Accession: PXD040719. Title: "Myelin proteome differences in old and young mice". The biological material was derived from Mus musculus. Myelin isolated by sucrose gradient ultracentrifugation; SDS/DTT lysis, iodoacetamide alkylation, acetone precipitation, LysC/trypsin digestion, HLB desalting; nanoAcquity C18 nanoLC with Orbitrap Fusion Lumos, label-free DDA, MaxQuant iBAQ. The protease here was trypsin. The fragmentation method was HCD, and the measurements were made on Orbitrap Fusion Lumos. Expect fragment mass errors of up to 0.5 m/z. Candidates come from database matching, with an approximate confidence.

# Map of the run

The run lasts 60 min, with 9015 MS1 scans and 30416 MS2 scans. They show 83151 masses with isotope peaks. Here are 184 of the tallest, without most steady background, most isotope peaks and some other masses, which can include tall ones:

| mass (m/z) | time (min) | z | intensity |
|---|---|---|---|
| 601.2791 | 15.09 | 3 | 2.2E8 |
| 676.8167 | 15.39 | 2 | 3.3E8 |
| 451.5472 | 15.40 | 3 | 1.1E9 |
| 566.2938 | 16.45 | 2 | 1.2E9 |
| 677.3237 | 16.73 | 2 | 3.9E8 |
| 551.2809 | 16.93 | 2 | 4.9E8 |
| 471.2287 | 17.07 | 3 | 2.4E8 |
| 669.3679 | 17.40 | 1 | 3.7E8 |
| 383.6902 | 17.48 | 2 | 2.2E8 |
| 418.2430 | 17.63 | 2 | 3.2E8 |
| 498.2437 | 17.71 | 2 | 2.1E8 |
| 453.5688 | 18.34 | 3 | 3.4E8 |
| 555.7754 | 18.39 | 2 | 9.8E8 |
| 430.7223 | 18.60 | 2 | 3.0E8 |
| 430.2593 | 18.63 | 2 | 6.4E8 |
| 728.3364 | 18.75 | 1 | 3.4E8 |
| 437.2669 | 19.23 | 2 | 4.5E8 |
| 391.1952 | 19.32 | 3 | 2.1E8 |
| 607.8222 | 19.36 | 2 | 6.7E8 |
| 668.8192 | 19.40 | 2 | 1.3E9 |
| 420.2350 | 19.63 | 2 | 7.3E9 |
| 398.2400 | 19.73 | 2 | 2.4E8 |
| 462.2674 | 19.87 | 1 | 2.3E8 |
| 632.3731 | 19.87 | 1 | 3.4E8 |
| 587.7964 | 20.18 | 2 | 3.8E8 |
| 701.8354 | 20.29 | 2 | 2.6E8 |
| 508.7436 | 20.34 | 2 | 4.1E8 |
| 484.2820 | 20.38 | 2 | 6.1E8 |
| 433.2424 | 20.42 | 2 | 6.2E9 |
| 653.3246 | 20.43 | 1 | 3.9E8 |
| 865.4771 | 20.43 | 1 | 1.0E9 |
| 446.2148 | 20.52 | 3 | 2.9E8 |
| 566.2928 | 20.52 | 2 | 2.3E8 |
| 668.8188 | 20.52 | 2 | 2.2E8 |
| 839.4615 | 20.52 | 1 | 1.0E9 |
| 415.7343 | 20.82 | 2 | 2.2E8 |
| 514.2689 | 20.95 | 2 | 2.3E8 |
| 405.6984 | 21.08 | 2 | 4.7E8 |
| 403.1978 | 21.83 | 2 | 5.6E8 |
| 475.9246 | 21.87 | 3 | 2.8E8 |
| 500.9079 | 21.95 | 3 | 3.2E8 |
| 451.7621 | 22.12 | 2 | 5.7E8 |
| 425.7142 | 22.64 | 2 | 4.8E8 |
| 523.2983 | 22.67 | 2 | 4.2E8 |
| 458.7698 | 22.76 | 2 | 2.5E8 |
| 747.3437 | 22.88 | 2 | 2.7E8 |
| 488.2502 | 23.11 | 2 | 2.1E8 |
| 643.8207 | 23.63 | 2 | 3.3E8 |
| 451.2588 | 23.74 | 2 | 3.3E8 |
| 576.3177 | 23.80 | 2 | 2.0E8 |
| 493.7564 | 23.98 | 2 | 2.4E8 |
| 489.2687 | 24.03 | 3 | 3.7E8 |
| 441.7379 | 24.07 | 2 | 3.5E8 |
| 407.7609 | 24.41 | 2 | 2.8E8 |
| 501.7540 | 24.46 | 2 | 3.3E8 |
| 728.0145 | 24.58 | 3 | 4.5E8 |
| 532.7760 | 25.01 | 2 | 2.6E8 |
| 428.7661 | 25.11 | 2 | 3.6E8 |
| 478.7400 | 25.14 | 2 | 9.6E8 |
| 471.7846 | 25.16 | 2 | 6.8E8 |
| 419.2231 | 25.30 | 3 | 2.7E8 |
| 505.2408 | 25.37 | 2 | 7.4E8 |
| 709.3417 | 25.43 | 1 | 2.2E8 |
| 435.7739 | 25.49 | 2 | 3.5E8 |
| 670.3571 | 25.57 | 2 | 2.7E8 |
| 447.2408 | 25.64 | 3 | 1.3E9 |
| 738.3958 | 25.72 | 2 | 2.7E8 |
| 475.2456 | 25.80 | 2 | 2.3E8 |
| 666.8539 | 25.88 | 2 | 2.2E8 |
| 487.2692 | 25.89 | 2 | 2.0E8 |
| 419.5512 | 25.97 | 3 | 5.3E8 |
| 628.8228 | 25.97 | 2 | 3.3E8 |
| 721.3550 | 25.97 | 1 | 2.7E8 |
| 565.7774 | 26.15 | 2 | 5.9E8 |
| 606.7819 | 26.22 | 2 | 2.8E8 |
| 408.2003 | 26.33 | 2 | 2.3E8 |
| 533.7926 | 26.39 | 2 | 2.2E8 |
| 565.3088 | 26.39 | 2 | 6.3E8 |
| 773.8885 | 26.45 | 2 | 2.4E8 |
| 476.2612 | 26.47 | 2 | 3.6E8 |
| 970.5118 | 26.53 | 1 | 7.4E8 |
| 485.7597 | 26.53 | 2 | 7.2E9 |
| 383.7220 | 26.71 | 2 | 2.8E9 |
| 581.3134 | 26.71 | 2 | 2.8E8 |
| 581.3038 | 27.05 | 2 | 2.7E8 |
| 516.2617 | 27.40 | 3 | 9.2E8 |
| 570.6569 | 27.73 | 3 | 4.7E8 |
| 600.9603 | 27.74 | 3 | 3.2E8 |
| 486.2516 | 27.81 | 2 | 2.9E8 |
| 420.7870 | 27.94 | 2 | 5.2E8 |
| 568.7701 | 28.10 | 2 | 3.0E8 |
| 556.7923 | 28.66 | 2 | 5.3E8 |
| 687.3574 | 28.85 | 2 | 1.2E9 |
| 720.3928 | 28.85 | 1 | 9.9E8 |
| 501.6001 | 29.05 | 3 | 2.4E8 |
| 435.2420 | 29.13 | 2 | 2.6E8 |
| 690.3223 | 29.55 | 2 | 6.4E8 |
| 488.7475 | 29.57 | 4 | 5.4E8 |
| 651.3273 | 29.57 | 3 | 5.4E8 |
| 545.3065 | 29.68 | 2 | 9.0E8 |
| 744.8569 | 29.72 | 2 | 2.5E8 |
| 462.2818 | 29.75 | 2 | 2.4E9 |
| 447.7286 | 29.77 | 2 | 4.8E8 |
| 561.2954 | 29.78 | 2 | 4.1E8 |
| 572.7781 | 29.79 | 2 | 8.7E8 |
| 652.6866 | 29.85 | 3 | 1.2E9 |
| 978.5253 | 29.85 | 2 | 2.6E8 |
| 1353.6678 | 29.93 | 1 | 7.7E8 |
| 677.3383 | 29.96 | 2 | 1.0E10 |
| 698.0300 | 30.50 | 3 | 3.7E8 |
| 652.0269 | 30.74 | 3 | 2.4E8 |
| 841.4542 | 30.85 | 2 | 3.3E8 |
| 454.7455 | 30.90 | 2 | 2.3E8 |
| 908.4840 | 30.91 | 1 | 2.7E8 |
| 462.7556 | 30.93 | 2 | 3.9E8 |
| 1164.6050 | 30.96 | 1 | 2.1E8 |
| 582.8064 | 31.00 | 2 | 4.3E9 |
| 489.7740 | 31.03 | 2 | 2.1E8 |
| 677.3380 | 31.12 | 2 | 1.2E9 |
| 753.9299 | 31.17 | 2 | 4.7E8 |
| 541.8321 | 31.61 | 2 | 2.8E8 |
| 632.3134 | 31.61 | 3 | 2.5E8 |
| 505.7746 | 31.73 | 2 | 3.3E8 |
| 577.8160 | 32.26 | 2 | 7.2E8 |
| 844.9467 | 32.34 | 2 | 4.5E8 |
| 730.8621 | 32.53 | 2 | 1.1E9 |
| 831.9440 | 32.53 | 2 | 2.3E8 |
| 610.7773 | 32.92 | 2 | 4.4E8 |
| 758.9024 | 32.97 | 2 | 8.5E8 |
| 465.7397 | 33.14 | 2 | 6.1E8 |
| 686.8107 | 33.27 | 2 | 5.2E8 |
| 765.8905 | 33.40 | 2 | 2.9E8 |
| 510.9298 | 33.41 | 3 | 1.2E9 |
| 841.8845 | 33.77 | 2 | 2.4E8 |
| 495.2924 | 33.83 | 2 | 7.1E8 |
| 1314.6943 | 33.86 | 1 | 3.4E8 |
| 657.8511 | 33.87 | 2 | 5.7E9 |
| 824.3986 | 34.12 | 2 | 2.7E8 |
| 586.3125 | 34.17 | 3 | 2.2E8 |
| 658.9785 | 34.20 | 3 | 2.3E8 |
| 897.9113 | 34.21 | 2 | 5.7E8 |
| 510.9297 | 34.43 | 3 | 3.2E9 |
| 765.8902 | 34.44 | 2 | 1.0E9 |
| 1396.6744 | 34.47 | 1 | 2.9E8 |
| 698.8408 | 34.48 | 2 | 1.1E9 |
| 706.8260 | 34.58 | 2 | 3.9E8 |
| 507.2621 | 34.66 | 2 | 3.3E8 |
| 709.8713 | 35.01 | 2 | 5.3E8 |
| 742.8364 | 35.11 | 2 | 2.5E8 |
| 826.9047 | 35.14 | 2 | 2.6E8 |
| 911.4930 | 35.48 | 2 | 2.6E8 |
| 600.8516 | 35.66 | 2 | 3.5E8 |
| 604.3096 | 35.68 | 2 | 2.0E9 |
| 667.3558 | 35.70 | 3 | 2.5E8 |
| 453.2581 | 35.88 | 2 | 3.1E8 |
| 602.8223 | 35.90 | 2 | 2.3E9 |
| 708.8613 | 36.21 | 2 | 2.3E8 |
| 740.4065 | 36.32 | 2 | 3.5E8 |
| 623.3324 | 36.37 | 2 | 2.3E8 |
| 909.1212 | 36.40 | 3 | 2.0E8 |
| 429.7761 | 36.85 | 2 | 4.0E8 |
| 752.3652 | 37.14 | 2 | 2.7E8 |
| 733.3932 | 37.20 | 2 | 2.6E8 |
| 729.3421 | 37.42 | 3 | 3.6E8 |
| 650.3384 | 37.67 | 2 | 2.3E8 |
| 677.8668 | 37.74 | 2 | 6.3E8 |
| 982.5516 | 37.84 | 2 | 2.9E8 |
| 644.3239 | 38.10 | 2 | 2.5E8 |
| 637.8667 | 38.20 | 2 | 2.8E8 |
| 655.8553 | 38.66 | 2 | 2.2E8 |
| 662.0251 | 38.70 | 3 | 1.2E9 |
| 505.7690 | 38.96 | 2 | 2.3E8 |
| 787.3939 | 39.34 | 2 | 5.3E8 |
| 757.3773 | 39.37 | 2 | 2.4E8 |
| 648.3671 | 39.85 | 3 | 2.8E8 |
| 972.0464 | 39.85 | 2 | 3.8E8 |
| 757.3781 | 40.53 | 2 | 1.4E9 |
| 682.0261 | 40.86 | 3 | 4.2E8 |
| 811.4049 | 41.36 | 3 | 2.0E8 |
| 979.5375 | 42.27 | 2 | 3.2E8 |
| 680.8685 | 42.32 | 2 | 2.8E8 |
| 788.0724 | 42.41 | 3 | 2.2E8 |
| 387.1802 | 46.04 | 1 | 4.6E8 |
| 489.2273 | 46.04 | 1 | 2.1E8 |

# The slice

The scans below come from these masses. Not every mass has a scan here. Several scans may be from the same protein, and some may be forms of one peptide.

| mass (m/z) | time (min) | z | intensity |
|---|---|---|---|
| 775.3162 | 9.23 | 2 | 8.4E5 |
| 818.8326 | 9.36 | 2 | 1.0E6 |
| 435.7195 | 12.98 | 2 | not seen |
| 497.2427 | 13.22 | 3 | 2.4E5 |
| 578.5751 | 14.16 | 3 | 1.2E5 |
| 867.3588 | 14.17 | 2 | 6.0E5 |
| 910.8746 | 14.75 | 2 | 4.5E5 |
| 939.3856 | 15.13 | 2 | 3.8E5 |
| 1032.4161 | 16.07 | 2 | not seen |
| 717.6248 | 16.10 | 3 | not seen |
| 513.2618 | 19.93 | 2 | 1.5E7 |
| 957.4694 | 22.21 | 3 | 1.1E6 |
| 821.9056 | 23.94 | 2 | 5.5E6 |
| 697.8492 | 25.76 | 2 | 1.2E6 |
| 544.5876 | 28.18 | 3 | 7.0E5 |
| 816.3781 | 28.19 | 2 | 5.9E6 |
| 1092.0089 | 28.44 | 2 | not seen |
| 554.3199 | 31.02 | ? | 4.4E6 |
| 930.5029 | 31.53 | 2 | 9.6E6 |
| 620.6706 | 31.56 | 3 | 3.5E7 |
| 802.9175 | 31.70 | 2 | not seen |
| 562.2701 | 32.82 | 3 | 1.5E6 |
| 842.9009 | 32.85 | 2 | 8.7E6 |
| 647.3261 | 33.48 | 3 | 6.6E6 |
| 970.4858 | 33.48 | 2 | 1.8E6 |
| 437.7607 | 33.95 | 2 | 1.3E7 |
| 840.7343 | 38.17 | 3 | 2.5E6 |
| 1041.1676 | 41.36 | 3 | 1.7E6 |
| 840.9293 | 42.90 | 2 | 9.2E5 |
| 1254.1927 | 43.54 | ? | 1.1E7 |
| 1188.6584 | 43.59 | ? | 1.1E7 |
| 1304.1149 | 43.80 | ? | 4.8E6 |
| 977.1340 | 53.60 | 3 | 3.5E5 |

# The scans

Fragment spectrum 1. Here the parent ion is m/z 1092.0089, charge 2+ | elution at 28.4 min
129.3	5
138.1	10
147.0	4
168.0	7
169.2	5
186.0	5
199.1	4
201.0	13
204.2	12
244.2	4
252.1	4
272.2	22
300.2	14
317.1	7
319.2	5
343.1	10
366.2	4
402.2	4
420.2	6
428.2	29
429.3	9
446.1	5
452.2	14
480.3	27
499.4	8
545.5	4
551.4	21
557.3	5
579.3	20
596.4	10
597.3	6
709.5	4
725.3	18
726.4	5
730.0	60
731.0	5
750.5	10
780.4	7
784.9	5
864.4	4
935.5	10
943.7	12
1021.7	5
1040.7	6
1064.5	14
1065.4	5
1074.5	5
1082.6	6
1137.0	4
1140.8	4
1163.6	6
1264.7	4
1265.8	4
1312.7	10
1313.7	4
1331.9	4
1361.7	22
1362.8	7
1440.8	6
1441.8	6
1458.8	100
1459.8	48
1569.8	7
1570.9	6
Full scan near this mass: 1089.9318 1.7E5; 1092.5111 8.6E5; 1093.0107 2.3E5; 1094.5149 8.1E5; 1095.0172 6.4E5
Peak assignments: y14 (1458.8) | y14 2+ (730.0) | y14 13C (1459.8) | b5-H2O (480.3) | y13 (1361.7) | b6-H2O (579.3) | b7 (725.3) | y10 (1064.5) | y18 2+ (943.7) | y7 (750.5) | y9 (935.5) | y13 13C (1362.8) | y15-NH3 (1569.8) | y11 (1163.6) | y4 (420.2) | b6 (597.3) | y15-NH3 13C (1570.9) | y14-H2O (1440.8) | b7 13C (726.4) | y15-H2O 2+ (784.9) | y10 13C (1065.4) | y1-H2O (129.3) | y3 (319.2) | a2 (199.1) | y8 (864.4) | y12 (1264.7) | y2-H2O (244.2) | y4-H2O (402.2) | y12 13C (1265.8)
Shortlist: {"EPAPCVQPPTVEANAMQTGDK": "98%"}

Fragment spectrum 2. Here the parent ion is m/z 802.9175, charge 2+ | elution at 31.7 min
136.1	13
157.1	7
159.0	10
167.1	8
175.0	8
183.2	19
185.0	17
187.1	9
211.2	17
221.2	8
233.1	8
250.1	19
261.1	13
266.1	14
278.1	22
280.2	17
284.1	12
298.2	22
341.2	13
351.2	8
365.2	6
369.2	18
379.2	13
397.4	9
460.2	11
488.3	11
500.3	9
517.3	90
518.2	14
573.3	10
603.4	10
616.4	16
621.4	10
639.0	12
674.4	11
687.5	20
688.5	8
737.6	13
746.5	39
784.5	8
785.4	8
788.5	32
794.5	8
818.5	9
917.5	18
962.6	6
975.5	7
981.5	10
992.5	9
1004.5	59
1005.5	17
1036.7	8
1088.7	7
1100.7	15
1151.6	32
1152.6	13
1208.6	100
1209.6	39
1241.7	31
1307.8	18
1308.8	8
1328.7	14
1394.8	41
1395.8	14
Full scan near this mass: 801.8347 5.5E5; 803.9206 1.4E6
Peak assignments: y12 (1208.6) | y5 (517.3) | y10 (1004.5) | y14 (1394.8) | y12 13C (1209.6) | y15 2+ (746.5) | y8 (788.5) | y11 (1151.6) | b3 (298.2) | y7 (687.5) | a2 (183.2) | y13 (1307.8) | y9 (917.5) | y10 13C (1005.5) | b2 (211.2) | b3-H2O (280.2) | y6 (616.4) | y14 13C (1395.8) | y5 13C (518.2) | b4-H2O (379.2) | y15-H2O 2+ (737.6) | y11 13C (1152.6) | b4 (397.4) | y5-NH3 (500.3) | y13 13C (1308.8) | y1 (175.0) | b11 (1088.7) | y1-H2O (157.1)
Shortlist: {"LPSVGFSETAVPGSTR": "99%"}

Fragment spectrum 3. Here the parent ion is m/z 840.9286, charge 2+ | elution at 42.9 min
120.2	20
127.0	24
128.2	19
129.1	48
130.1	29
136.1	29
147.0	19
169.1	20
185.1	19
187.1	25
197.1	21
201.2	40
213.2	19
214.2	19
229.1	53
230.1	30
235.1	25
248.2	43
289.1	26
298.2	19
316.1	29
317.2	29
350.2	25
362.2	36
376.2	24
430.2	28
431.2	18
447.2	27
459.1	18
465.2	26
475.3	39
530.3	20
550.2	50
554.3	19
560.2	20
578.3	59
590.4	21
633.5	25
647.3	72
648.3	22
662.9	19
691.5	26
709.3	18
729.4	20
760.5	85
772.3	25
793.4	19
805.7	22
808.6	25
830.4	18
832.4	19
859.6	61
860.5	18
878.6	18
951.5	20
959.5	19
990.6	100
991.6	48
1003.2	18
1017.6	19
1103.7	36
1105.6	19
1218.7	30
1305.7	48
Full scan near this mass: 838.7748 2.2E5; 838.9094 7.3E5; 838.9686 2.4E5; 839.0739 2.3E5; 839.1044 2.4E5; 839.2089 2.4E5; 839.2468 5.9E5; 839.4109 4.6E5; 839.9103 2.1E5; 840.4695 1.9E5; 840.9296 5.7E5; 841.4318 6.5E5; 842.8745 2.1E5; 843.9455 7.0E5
Peak assignments: y9 (990.6) | y7 (760.5) | y6 (647.3) | y8 (859.6) | b5 (578.3) | b2 (229.1) | y1-H2O (129.1) | y12 (1305.7) | y9 13C (991.6) | y2 (248.2) | a2 (201.2) | y4 (475.3) | y3 (362.2) | y10 (1103.7) | y11 (1218.7) | y8 2+ (430.2) | b3 (376.2) | y6 13C (648.3) | y5 (590.4) | b5-H2O (560.2) | imm. F (120.2) | y1 (147.0) | y8 13C (860.5)
Shortlist: {"IDFSDIMVLGDINTK": "99%"}

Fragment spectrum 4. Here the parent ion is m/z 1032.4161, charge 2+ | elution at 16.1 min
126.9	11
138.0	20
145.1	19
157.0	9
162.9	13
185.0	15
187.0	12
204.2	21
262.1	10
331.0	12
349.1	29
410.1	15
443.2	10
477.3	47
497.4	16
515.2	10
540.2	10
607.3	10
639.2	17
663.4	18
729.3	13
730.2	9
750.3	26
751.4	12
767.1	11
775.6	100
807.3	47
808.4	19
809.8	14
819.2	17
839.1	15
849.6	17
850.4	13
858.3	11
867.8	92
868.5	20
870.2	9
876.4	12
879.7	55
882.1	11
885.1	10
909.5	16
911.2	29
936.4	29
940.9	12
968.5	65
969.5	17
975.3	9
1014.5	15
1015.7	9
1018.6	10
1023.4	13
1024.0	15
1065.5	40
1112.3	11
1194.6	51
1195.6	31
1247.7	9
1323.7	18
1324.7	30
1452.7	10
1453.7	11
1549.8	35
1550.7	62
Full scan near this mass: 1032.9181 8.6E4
Peak assignments: y15 2+ (775.6) | y17 2+ (867.8) | y12 (1194.6) | y5 (477.3) | y9 (807.3) | y11 (1065.5) | y15 (1549.8) | y12 13C (1195.6) | y3 (349.1) | y10 (936.4) | y18 2+ (911.2) | y8 (750.3) | y9 13C (808.4) | y13 (1323.7) | y7 (663.4) | y16 2+ (819.2) | b6-H2O (497.4) | b5-H2O (410.1) | parent-H2O 2+ (1023.4) | y8 13C (751.4) | b2 (187.0) | b4 (331.0) | y14 13C (1453.7) | b6 (515.2) | y2 (262.1) | y14 (1452.7) | y1-H2O (157.0) | b9 (870.2)
Shortlist: {"GEGSPSPEEEEEGSGEGASSR": "99%"}

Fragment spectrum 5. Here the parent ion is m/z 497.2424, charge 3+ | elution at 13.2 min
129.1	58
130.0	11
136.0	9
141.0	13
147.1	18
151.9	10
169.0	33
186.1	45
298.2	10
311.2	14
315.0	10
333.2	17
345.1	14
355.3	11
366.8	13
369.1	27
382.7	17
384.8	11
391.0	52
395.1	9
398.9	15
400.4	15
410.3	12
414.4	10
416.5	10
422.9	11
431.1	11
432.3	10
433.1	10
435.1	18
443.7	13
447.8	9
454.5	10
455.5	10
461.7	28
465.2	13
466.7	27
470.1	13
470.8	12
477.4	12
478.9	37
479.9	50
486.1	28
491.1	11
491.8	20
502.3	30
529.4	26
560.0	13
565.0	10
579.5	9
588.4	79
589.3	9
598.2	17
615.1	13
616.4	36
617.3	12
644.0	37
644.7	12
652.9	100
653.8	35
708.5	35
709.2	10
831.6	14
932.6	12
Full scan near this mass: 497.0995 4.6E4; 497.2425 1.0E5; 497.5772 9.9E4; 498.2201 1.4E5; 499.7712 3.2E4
Peak assignments: y13 2+ (652.9) | y12 2+ (588.4) | y1-H2O (129.1) | b2 (186.1) | y6 (616.4) | y10 2+ (502.3) | y9 2+ (466.7) | y5 (529.4) | y1 (147.1) | y3 (333.2) | y8 (831.6) | b5-NH3 (470.1) | y11 2+ (560.0) | y9 (932.6) | y6 13C (617.3) | y4 (432.3) | y8 2+ (416.5) | b12 2+ or y12-H2O 2+ (579.5)
Shortlist: {"GQEGDATSKSPVGEK": "99%"}

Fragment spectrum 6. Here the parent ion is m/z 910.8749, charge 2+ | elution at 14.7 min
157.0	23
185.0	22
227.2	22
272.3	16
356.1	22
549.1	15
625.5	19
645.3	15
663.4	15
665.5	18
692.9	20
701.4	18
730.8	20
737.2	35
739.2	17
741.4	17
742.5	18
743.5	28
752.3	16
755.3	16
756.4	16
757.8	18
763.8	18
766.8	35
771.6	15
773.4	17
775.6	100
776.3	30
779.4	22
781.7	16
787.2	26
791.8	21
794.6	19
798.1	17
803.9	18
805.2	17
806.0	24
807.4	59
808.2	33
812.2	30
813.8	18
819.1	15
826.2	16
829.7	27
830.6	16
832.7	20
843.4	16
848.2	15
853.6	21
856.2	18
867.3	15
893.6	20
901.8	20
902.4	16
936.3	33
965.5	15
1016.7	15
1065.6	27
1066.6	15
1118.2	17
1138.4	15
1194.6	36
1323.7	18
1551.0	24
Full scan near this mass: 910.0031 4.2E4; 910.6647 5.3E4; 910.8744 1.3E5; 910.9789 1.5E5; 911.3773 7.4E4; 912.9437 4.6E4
Relative to scan 4, the neutral mass is about 243.08 Da lighter. Shared peaks include that scan's y7, y9, y10, y11, y12, y13, y15 2+ and y16 2+. Moved by the same mass: scan 4's b6 to 272.3 (b3 here).
Peak assignments: y15 2+ (775.6) | y9 (807.4) | y12 (1194.6) | y10 (936.3) | y9 13C (808.2) | y11 (1065.6) | a2 or y1-H2O (157.0) | b2 (185.0) | parent-H2O 2+ (901.8) | y13 (1323.7) | b3 (272.3) | y7 (663.4) | y7-H2O (645.3) | y11 13C (1066.6) | y16 2+ (819.1) | b8-H2O or y17 2+ (867.3)
Shortlist: {"SPSPEEEEEGSGEGASSR": "99%"}

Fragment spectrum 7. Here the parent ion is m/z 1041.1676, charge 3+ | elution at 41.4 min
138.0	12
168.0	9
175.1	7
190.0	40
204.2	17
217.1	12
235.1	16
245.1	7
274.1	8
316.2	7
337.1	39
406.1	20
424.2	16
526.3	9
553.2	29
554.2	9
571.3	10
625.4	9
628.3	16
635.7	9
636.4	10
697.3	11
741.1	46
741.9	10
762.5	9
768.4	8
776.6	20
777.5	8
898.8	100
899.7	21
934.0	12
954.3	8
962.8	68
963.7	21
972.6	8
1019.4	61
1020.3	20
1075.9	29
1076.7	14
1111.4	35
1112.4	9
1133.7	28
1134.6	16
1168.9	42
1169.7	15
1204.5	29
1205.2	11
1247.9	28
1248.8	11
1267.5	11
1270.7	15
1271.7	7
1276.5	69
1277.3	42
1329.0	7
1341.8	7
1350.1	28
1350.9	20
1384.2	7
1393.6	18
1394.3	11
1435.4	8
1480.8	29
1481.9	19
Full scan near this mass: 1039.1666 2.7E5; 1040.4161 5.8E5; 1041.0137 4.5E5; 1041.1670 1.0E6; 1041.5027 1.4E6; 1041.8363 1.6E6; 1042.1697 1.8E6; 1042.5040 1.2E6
Peak assignments: y17 2+ (898.8) | y26 2+ (1276.5) | y19 2+ (962.8) | y20 2+ (1019.4) | y14 2+ or y22 3+ (741.1) | y23 2+ (1168.9) | b1 (190.0) | b2 (337.1) | y22 2+ (1111.4) | y14 (1480.8) | y21 2+ (1075.9) | b4-H2O (553.2) | y24 2+ (1204.5) | y27 2+ (1350.1) | y11 (1133.7) | y25 2+ (1247.9) | b3-H2O (406.1) | y15 2+ (776.6) | y14 13C (1481.9) | y28 2+ (1393.6) | y11 13C (1134.6) | b5 (628.3) | b3 (424.2) | y12 (1270.7) | y18 2+ (934.0) | b6-H2O (697.3) | b4 (571.3) | b4-H2O 13C (554.2) | y6 (762.5) | y5 (625.4) | b7-H2O (768.4) | y1 (175.1) | y12 13C (1271.7) | y28-H2O 2+ (1384.2) | y2-NH3 (245.1)
Shortlist: {"[Acetyl]-M[Oxidation]M[Oxidation]SFGSADALLGAPFAPLHGGGSLHYSLSR": "99%"}

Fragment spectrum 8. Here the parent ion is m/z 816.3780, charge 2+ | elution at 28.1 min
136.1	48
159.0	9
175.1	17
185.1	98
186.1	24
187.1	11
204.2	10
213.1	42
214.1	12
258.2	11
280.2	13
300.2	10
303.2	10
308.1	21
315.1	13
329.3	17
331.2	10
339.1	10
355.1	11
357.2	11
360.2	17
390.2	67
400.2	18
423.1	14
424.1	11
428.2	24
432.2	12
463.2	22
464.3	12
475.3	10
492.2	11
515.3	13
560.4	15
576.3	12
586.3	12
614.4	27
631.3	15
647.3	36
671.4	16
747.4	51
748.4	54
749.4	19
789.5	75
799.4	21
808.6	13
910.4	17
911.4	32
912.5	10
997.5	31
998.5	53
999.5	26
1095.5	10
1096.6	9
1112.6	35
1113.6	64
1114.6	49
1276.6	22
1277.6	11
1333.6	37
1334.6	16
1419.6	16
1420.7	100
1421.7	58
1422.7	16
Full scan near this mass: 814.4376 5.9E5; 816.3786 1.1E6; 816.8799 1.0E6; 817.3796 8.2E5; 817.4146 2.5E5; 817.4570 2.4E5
Peak assignments: a2 (185.1) | y7 (747.4) | imm. Y (136.1) | b2 (213.1) | y10 (1112.6) | y9 (997.5) | y4 (463.2) | a4 (329.3) | y8 (910.4) | y3 (360.2) | y1 (175.1) | y13 (1419.6) | y5 (576.3) | b4 (357.2) | a5 (492.2) | b4-H2O (339.1) | b3 (300.2) | y2 (303.2)
Shortlist: {"LVSGYDSYGNICGQR": "99%"}

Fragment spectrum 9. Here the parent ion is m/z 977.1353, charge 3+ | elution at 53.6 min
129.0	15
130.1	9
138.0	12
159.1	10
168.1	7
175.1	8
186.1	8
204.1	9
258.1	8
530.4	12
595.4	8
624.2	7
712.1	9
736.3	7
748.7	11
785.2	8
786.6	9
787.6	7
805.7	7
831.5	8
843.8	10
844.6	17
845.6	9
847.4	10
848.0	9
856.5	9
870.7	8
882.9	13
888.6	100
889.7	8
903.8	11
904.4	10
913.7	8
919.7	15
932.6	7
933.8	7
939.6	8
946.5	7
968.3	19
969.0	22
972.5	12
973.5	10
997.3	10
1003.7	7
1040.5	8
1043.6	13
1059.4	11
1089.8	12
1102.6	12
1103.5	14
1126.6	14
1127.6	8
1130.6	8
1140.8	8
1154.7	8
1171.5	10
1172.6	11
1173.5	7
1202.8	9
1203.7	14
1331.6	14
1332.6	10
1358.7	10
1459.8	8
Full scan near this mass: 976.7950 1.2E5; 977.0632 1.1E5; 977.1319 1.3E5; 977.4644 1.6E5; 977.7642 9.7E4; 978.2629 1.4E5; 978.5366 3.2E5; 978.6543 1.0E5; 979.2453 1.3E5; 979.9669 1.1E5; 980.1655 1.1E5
Peak assignments: y8 (844.6) | y14 (1331.6) | y10 or b20 2+ (1043.6) | y9 (972.5) | b2 2+ (138.0) | b9 2+ (530.4) | b9 (1059.4) | b10 (1172.6) | y12 (1171.5) | y14 13C (1332.6) | y8 13C (845.6) | y15 (1459.8) | y1 (175.1) | b10 13C (1173.5) | b8 (946.5)
Shortlist: {"HHQEEVGELLGQIQGCGAAQAQAQAEAR": "90%"}

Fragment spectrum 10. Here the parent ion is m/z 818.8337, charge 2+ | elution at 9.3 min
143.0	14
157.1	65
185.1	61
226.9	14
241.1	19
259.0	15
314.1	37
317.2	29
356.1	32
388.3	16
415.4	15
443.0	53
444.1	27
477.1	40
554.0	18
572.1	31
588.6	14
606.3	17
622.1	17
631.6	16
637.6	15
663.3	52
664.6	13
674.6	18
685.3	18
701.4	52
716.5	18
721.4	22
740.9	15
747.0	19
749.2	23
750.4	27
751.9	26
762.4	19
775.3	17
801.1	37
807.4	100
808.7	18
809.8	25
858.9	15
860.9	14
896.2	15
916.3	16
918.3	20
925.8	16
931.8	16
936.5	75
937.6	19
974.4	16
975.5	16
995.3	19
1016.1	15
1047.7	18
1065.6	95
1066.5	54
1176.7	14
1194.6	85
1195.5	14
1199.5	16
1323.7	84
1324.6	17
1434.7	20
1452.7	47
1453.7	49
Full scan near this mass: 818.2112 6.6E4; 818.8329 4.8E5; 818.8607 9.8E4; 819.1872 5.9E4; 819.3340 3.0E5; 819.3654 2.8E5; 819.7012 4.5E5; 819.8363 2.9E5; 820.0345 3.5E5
Against scan 6, the neutral mass is about 184.08 Da lighter. Shared peaks include that scan's b2, y7, y9, y10, y11, y12, y13 and y15 2+.
Peak assignments: y9 (807.4) | y11 (1065.6) | y12 (1194.6) | y13 (1323.7) | y10 (936.5) | a2 (157.1) | b2 (185.1) | y11 13C (1066.5) | b4 (443.0) | y7 (663.3) | b6 (701.4) | y14 13C (1453.7) | y14 (1452.7) | y5 (477.1) | b3 (314.1) | b5 (572.1) | y8 (750.4) | parent-H2O 2+ (809.8) | y10 13C (937.6) | y15 2+ (775.3) | y6 (606.3) | y13 13C (1324.6) | b12-H2O (1199.5) | b9 (974.4) | a4 (415.4) | y12 13C (1195.5)
Shortlist: {"SPEEEEEGSGEGASSR": "99%"}

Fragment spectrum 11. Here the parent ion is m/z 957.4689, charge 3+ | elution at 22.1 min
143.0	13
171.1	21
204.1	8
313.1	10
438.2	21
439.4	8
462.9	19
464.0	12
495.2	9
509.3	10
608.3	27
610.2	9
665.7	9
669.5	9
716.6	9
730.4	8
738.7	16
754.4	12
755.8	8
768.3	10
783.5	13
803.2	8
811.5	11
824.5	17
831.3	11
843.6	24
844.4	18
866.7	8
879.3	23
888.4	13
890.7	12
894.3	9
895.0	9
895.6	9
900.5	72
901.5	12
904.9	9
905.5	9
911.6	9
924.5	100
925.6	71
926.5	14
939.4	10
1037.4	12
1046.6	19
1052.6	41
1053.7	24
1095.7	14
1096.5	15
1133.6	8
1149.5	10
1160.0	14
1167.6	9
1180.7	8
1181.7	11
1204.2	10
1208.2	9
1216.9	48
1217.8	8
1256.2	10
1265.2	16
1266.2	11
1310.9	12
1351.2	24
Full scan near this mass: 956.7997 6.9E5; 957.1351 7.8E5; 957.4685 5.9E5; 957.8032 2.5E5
Peak assignments: no ion series assigned
Shortlist: unidentified

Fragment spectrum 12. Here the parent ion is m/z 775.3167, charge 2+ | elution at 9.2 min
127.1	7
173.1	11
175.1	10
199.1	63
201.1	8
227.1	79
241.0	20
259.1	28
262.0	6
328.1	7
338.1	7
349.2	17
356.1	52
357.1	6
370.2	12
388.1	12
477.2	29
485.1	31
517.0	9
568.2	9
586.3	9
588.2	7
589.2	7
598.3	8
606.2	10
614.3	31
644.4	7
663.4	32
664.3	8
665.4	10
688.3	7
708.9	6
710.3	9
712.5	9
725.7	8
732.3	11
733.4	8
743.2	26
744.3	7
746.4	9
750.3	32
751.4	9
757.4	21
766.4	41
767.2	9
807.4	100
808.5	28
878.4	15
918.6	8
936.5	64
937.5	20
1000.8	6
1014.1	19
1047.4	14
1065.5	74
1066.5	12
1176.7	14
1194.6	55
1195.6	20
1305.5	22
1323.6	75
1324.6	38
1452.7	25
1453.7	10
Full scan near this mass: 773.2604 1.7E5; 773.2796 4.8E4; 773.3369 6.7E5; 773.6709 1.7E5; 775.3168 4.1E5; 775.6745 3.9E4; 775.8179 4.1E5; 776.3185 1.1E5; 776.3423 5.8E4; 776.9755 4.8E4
Against scan 10, the neutral mass is about 87.03 Da lighter. Recurring here: scan 10's y7, y8, y9, y10, y11, y12, y13 and y14. Shifted by that mass: scan 10's b3 to 227.1 (b2 here), b4 to 356.1 (b3 here), b5 to 485.1 (b4 here), b6 to 614.3 (b5 here).
Peak assignments: y9 (807.4) | b2 (227.1) | y13 (1323.6) | y11 (1065.5) | y10 (936.5) | a2 (199.1) | y12 (1194.6) | b3 (356.1) | parent-H2O 2+ (766.4) | y13 13C (1324.6) | y7 (663.4) | y8 (750.3) | b4 (485.1) | b5 (614.3) | y5 (477.2) | y9 13C (808.5) | b6 (743.2) | y14 (1452.7) | y13-H2O (1305.5) | y10 13C (937.5) | y12 13C (1195.6) | y3 (349.2) | y11-H2O (1047.4) | y11 13C (1066.5) | y8-H2O (732.3) | y1 (175.1) | y14 13C (1453.7) | y6 (606.2) | y8 13C (751.4) | a5 (586.3) | parent-NH3 2+ (767.2) | y7 13C (664.3) | a3 (328.1) | y6-H2O (588.2) | b3-H2O (338.1) | b6 13C (744.3) | b3 13C (357.1)
Shortlist: {"PEEEEEGSGEGASSR": "99%"}

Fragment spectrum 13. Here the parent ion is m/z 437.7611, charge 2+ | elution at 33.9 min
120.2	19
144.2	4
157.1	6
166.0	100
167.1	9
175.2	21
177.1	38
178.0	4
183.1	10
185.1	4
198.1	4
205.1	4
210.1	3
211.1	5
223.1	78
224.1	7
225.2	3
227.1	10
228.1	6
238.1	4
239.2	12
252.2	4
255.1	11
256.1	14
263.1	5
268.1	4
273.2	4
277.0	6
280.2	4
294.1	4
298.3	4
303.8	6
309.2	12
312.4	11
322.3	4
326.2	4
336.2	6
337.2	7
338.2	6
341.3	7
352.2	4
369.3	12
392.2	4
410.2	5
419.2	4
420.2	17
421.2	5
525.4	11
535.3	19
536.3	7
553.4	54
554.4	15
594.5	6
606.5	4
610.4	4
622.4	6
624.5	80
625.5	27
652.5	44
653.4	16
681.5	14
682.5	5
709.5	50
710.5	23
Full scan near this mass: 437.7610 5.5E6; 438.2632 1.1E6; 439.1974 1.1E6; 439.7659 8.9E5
Peak assignments: y1 (166.0) | y2 (223.1) | b5 (553.4) | b7 (709.5) | b6 (652.5) | b7 13C (710.5) | imm. F (120.2) | b5-H2O (535.3) | b6 13C (653.4) | b5 13C (554.4) | b2 (256.1) | b2-NH3 (239.2) | b3 (369.3) | a5 (525.4) | a3 (341.3) | b2-H2O (238.1) | b3-NH3 (352.2) | y2-H2O (205.1) | y3 (322.3)
Shortlist: {"VRLPSVGF": "98%"}

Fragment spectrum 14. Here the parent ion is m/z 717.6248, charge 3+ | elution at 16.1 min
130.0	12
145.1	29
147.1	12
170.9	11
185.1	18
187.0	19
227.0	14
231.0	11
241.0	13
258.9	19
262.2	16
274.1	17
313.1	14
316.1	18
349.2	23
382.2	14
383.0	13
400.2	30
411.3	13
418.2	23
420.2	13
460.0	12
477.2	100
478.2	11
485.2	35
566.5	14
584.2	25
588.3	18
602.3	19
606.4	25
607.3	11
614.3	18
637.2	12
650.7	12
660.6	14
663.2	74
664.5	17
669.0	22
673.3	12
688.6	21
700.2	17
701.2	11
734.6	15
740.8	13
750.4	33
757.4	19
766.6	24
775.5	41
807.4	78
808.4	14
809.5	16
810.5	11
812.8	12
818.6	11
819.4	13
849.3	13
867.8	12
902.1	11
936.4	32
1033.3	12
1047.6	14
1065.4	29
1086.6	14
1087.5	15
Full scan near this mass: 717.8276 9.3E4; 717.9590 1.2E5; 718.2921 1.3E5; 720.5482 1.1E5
Compared with scan 4, the neutral mass is about 87.03 Da heavier. The peaks in common include scan 4's y3, y5, y7, y8, y9, y10, y11 and y15 2+. Shifted by that mass: scan 4's b2 to 274.1 (b3 here), b4 to 418.2 (b5 here), b6 to 602.3 (b7 here).
Peak assignments: y5 (477.2) | y9 (807.4) | y7 (663.2) | y15 2+ (775.5) | y8 (750.4) | y10 (936.4) | b2 (145.1) | y11 (1065.4) | y6 (606.4) | b7-H2O (584.2) | y3 (349.2) | b5 (418.2) | b7 (602.3) | y6-H2O (588.3) | b3 (274.1) | y2 (262.2) | b11 (1086.6) | b4-H2O (313.1) | y9 13C (808.4) | y4 (420.2) | y5 13C (478.2) | y6 13C (607.3) | b19 2+ or y18-H2O 2+ (902.1)
Shortlist: {"SGEGSPSPEEEEEGSGEGASSR": "99%"}

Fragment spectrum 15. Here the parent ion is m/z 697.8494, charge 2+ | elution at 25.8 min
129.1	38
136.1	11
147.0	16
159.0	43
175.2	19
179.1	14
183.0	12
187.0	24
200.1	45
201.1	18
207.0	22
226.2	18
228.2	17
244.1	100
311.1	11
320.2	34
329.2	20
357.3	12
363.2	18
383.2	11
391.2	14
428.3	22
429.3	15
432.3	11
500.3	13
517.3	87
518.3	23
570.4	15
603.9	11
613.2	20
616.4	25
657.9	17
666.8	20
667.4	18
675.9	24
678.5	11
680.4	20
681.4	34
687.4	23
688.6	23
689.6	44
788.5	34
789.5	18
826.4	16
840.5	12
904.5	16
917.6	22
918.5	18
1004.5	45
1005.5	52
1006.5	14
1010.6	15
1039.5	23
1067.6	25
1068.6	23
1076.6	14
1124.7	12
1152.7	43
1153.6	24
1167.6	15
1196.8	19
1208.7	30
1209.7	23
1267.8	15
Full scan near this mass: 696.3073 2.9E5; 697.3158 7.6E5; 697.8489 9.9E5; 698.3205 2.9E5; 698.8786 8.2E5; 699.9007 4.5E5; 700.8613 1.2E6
Relative to scan 2, the neutral mass is about 210.14 Da lighter. The peaks in common include that scan's y1, y5, y6, y7, y8, y9, y10 and y12. Shifted by that mass: scan 2's b4 to 187.0 (b2 here).
Peak assignments: b3 (244.1) | y5 (517.3) | y10 (1004.5) | a2 (159.0) | y8 (788.5) | y12 (1208.7) | y6 (616.4) | b2 (187.0) | y5 13C (518.3) | y12 13C (1209.7) | y7 (687.4) | y9 (917.6) | y1 (175.2) | b3-H2O (226.2) | y8 13C (789.5) | y3 (363.2) | b4 (391.2) | y5-NH3 (500.3)
Shortlist: {"SVGFSETAVPGSTR": "99%"}

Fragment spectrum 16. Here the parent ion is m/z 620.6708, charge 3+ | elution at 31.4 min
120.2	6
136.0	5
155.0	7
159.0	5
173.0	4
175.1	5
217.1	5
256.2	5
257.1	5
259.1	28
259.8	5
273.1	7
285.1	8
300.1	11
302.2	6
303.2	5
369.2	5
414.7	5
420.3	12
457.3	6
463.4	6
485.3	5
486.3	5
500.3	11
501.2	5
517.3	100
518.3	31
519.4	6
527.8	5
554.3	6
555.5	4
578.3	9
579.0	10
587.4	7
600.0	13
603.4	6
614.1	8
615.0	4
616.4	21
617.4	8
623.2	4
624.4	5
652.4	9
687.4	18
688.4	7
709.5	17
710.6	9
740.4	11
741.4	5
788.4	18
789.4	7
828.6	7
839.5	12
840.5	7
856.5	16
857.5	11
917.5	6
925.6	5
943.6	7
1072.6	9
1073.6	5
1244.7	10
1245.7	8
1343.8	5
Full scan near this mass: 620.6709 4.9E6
Against scan 2, the neutral mass is about 255.17 Da heavier. The peaks in common include that scan's y1, y5, y6, y7, y8 and y9. Shifted by that mass: that scan's b4 to 652.4 (b6 here), b11 to 1343.8 (b13 here).
Peak assignments: y5 (517.3) | y5 13C (518.3) | y2-NH3 or y5 2+ (259.1) | y6 (616.4) | y7 (687.4) | y8 (788.4) | b7 (709.5) | b8 (856.5) | b8-NH3 (839.5) | y4 (420.3) | b15-H2O 2+ (740.4) | y5-NH3 (500.3) | b8 13C (857.5) | b12 (1244.7) | b11-H2O 2+ (578.3) | b6 (652.4) | b10 (1072.6) | b7 13C (710.6) | b12 13C (1245.7) | y6 13C (617.4) | y8 13C (789.4) | y7 13C (688.4) | b8-NH3 13C (840.5) | b9 (943.6) | b11 2+ (587.4) | y9 (917.5) | imm. F (120.2) | b9-H2O 2+ (463.4) | y1 (175.1) | b10 13C (1073.6) | b13 (1343.8) | b10-H2O 2+ (527.8) | b3 (369.2) | y5-NH3 13C (501.2) | b9-H2O (925.6) | b2 (256.2)
Shortlist: {"VRLPSVGFSETAVPGSTR": "99%"}

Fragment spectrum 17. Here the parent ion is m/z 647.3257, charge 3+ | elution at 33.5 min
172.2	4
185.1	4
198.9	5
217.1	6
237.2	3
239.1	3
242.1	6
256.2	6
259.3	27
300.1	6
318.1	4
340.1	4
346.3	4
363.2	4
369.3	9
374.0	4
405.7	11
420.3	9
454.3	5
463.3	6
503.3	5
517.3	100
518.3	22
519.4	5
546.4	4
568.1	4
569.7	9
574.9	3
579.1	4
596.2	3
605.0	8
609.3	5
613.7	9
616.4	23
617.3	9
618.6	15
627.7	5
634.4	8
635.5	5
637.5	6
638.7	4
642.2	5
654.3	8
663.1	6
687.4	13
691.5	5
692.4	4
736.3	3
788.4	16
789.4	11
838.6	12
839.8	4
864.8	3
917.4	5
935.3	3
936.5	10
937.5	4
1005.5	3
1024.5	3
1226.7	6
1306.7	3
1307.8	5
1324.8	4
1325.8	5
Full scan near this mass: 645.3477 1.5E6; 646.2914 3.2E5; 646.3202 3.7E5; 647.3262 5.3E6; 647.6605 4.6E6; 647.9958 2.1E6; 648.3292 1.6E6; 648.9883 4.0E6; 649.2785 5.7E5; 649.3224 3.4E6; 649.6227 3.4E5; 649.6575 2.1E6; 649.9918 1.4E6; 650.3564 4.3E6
Against scan 16, the neutral mass is about 79.96 Da heavier. The peaks in common include scan 16's b2, b3, y4, y5, y6, y7, y8 and y9. Shifted by that mass: that scan's b8 to 936.5.
Peak assignments: y5 (517.3) | y5 2+ (259.3) | y6 (616.4) | y5 13C (518.3) | y8 (788.4) | b11-H2O 2+ (618.6) | y7 (687.4) | b8-H3PO4 (838.6) | b8 (936.5) | y4 (420.3) | b3 (369.3) | b12-H3PO4 2+ (613.7) | y6 13C (617.3) | b6-H3PO4 (634.4) | y12 2+ (605.0) | b12-H3PO4 (1226.7) | b9-H3PO4 2+ (463.3) | b2 (256.2) | y9 (917.4) | b13-H3PO4 (1325.8) | b7-H3PO4 (691.5) | y13 (1307.8) | y3 (363.2) | b8-H3PO4 13C (839.8) | b8 13C (937.5) | b2-NH3 (239.1) | b9-H2O (1005.5) | b12-H2O (1306.7)
Shortlist: {"VRLPS[Phospho]VGFSETAVPGSTR": "95%"}

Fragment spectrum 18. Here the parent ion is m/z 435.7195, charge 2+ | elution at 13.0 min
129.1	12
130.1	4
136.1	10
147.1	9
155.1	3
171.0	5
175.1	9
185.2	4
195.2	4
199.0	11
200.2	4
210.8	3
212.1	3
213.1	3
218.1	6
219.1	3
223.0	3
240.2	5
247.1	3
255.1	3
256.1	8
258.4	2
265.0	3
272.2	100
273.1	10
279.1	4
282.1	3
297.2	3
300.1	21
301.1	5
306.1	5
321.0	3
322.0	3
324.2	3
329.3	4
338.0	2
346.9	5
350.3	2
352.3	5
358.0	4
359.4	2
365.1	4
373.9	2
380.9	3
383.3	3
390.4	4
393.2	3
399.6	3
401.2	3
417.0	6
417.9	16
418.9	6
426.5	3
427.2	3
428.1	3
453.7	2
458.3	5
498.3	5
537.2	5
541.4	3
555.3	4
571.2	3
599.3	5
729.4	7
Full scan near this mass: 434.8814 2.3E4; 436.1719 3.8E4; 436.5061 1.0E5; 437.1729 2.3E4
Peak assignments: no ion series assigned
Shortlist: no peptide assigned

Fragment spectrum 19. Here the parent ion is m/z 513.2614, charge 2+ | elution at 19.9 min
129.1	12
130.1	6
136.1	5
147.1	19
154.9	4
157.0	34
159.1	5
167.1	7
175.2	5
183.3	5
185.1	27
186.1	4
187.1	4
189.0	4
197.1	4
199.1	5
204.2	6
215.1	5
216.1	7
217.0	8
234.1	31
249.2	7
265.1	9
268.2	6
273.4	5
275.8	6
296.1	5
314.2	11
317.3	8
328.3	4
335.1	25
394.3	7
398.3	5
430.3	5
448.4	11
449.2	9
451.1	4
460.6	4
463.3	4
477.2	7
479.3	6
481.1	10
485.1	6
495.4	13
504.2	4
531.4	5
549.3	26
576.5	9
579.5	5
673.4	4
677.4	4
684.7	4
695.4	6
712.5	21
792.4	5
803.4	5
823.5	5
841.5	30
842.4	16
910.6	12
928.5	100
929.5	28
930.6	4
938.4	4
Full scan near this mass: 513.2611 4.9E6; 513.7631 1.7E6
Peak assignments: y8 (928.5) | a2 (157.0) | y2 (234.1) | y7 (841.5) | y8 13C (929.5) | b2 (185.1) | y5 (549.3) | y3 (335.1) | y6 (712.5) | y1 (147.1) | y7 13C (842.4) | y1-H2O (129.1) | b3 (314.2) | y4 (448.4) | y3-H2O (317.3) | y2-NH3 (217.0) | b2-H2O (167.1) | b4 (477.2) | y6-NH3 (695.4) | y5-H2O (531.4) | y7-H2O (823.5) | b3-H2O (296.1) | b7 (792.4) | y4-H2O (430.3) | imm. Y (136.1) | b6-H2O (673.4)
Shortlist: {"PSEYTLTSK": "99%"}

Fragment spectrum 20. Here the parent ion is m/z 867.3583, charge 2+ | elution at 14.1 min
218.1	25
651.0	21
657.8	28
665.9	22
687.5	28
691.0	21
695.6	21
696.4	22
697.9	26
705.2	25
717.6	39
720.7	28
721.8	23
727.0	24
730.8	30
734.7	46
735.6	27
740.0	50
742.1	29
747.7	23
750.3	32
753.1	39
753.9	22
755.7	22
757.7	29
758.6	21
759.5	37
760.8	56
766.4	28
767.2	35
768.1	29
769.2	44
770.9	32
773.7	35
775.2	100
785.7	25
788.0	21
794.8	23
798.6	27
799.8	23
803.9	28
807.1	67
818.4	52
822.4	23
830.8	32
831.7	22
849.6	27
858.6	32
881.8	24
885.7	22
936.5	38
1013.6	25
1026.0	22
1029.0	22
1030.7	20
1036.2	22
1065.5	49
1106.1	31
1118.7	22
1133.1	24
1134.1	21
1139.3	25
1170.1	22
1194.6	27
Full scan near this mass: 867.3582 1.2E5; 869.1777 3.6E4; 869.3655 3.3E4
Relative to scan 6, the neutral mass is about 87.03 Da lighter. Recurring here: scan 6's y9, y10, y11 and y12.
Peak assignments: y9 (807.1) | y11 (1065.5) | y10 (936.5) | y8 (750.3) | parent-H2O 2+ (858.6) | y12 (1194.6) | y14 2+ (727.0)
Shortlist: {"PSPEEEEEGSGEGASSR": "99%"}

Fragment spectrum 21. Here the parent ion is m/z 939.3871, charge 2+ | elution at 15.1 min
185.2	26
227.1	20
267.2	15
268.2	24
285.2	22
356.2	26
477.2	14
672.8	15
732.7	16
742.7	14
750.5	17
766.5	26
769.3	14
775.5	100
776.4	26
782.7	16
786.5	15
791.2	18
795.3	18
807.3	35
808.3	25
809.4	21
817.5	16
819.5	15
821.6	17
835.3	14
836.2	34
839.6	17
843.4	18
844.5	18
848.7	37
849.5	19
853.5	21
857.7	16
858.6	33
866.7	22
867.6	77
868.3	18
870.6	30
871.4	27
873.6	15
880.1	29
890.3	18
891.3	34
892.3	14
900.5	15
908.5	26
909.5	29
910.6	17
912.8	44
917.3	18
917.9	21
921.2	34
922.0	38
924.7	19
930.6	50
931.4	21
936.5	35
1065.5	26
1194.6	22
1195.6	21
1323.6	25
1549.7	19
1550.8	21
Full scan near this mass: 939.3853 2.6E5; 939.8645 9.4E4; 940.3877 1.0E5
Compared with scan 6, this peptide measures about 57.02 Da heavier. Recurring here: scan 6's y9, y10, y11, y12, y13 and y15 2+.
Peak assignments: y15 2+ (775.5) | y17 2+ (867.6) | parent-H2O 2+ (930.6) | y10 (936.5) | y9 (807.3) | y17-H2O 2+ (858.6) | y11 (1065.5) | y13 (1323.6) | y12 (1194.6) | y15 13C (1550.8) | y15 (1549.7) | b8-H2O (795.3) | y8 (750.5) | y5 (477.2)
Shortlist: {"GSPSPEEEEEGSGEGASSR": "99%"}

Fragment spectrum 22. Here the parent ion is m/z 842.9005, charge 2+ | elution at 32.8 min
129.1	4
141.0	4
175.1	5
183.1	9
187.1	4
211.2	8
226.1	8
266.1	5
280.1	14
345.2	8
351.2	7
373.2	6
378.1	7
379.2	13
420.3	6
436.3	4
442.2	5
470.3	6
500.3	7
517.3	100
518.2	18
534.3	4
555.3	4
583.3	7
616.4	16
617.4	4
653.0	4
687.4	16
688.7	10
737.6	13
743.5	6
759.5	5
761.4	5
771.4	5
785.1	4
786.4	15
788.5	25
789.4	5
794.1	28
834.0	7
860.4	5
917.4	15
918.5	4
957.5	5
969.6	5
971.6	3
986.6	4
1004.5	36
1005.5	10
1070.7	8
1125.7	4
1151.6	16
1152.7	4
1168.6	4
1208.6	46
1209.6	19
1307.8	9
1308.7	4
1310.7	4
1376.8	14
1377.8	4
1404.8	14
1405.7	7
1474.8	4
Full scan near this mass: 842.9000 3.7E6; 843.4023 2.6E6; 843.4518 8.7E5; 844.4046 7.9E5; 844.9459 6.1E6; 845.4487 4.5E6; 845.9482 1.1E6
Compared with scan 2, this peptide measures about 79.97 Da heavier. Recurring here: scan 2's y6, y7, y8, y9, y10, y11, y12 and y13. Moved by the same mass, divided by the ion's charge: that scan's b3 to 378.1, b11 to 1168.6, y14 to 1474.8, y15 2+ to 786.4.
Peak assignments: y5 (517.3) | y12 (1208.6) | y10 (1004.5) | parent-H3PO4 2+ (794.1) | y8 (788.5) | y12 13C (1209.6) | y5 13C (518.2) | y6 (616.4) | y7 (687.4) | y11 (1151.6) | y15 2+ (786.4) | y9 (917.4) | b3-H3PO4 (280.1) | y14-H3PO4 (1376.8) | b4-H3PO4 (379.2) | y15-H3PO4 2+ (737.6) | y10 13C (1005.5) | y13 (1307.8) | a2 (183.1) | b2 (211.2) | y3-H2O (345.2) | b11-H3PO4 (1070.7) | b3 (378.1) | parent-H2O 2+ (834.0) | y5-NH3 (500.3) | b6-H3PO4 (583.3) | y4 (420.3) | y8 13C (789.4) | y1 (175.1) | y8-NH3 (771.4) | y14-H3PO4 13C (1377.8) | b11 (1168.6) | y11 13C (1152.7) | b5 (534.3) | y9 13C (918.5) | y13 13C (1308.7) | y14 (1474.8) | y10-H2O (986.6) | y6 13C (617.4) | b5-H3PO4 (436.3) | b10-H3PO4 (971.6)
Shortlist: {"LPS[Phospho]VGFSETAVPGSTR": "99%"}

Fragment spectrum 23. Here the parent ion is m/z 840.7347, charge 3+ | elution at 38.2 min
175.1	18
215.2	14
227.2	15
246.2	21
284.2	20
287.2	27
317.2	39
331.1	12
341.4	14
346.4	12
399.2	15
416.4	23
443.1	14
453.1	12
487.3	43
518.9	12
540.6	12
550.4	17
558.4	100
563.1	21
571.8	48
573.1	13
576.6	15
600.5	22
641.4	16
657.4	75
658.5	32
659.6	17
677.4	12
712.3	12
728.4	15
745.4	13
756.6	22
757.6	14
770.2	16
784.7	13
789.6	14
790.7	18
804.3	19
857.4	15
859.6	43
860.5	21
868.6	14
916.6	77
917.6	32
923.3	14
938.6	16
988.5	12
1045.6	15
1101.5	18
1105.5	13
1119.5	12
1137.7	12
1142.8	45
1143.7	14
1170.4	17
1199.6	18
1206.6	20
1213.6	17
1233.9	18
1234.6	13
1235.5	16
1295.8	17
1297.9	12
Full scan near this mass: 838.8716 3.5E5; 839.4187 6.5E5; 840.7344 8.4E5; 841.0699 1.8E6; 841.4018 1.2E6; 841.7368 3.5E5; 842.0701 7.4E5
Peak assignments: y6 (558.4) | y10 (916.6) | y7 (657.4) | y12 2+ (571.8) | y12 (1142.8) | y5 (487.3) | y9 (859.6) | y3 (317.2) | y7 13C (658.5) | y10 13C (917.6) | b4 (287.2) | y4 (416.4) | y13 2+ (600.5) | y8 (756.6) | y9 13C (860.5) | y2 (246.2) | b13 (1206.6) | b12-H2O (1101.5) | y13 (1199.6) | y1 (175.1) | y11 (1045.6) | y12 13C (1143.7) | b8 (677.4) | b12 (1119.5) | b11-H2O (988.5)
Shortlist: {"GAASSTDSLDTLSN[Deamidated]GPEGCVVAAVAAR": "40%"}

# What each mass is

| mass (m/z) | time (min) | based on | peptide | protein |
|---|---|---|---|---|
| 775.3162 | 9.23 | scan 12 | PEEEEEGSGEGASSR | Prx |
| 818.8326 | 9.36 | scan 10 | SPEEEEEGSGEGASSR | Prx |
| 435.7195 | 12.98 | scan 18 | unlabelled | - |
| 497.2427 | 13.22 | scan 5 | GQEGDATSKSPVGEK | Prx |
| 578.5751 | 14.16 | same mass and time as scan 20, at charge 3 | PSPEEEEEGSGEGASSR | Prx |
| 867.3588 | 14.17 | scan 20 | PSPEEEEEGSGEGASSR | Prx |
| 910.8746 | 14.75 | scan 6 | SPSPEEEEEGSGEGASSR | Prx |
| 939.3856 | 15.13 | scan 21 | GSPSPEEEEEGSGEGASSR | Prx |
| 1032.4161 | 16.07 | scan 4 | GEGSPSPEEEEEGSGEGASSR | Prx |
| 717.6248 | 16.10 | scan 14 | SGEGSPSPEEEEEGSGEGASSR | Prx |
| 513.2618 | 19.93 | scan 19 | PSEYTLTSK | Slc44a1 |
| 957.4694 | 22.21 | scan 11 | unlabelled | - |
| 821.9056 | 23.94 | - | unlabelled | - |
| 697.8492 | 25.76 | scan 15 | SVGFSETAVPGSTR | Prx |
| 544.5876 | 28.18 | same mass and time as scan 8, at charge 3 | LVSGYDSYGNICGQR | Slc44a1 |
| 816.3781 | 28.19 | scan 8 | LVSGYDSYGNICGQR | Slc44a1 |
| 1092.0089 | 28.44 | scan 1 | EPAPCVQPPTVEANAMQTGDK | Bcas1 |
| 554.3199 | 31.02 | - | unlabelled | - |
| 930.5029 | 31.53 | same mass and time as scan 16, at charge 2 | VRLPSVGFSETAVPGSTR | Prx |
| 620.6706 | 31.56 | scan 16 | VRLPSVGFSETAVPGSTR | Prx |
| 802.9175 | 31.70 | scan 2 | LPSVGFSETAVPGSTR | Prx |
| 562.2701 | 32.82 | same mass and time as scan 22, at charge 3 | LPS[Phospho]VGFSETAVPGSTR | Prx |
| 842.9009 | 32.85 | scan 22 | LPS[Phospho]VGFSETAVPGSTR | Prx |
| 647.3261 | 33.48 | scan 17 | VRLPS[Phospho]VGFSETAVPGSTR | Prx |
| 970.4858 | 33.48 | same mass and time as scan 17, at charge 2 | VRLPS[Phospho]VGFSETAVPGSTR | Prx |
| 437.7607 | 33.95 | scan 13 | VRLPSVGF | Prx |
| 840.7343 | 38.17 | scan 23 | GAASSTDSLDTLSN[Deamidated]GPEGCVVAAVAAR (only a guess) | Nefh, if the peptide is right |
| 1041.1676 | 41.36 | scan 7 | [Acetyl]-M[Oxidation]M[Oxidation]SFGSADALLGAPFAPLHGGGSLHYSLSR | Nefh |
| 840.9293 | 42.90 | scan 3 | IDFSDIMVLGDINTK | Slc12a2 |
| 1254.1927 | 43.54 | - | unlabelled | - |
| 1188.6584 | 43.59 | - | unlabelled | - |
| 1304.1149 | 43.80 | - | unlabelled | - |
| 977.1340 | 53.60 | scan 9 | HHQEEVGELLGQIQGCGAAQAQAQAEAR | Nefh |

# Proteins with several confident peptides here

- Scans 2, 4, 5, 6, 10, 12, 13, 14, 15, 16, 17, 20, 21 and 22: 12 peptides of Periaxin (Prx, O55103). These scans cover residues 1279-1300, 1322-1336 and 1365-1382 of its 1391 residues.
- Scans 7 and 9: 2 peptides of Neurofilament heavy polypeptide (Nefh, P19246). These scans cover residues 1-30 and 231-258 of its 1090 residues. Scan 23 may belong here too.
- Scans 8 and 19: 2 peptides of Choline transporter-like protein 1 (Slc44a1, Q6X893). These scans cover residues 57-71 and 145-153 of its 653 residues.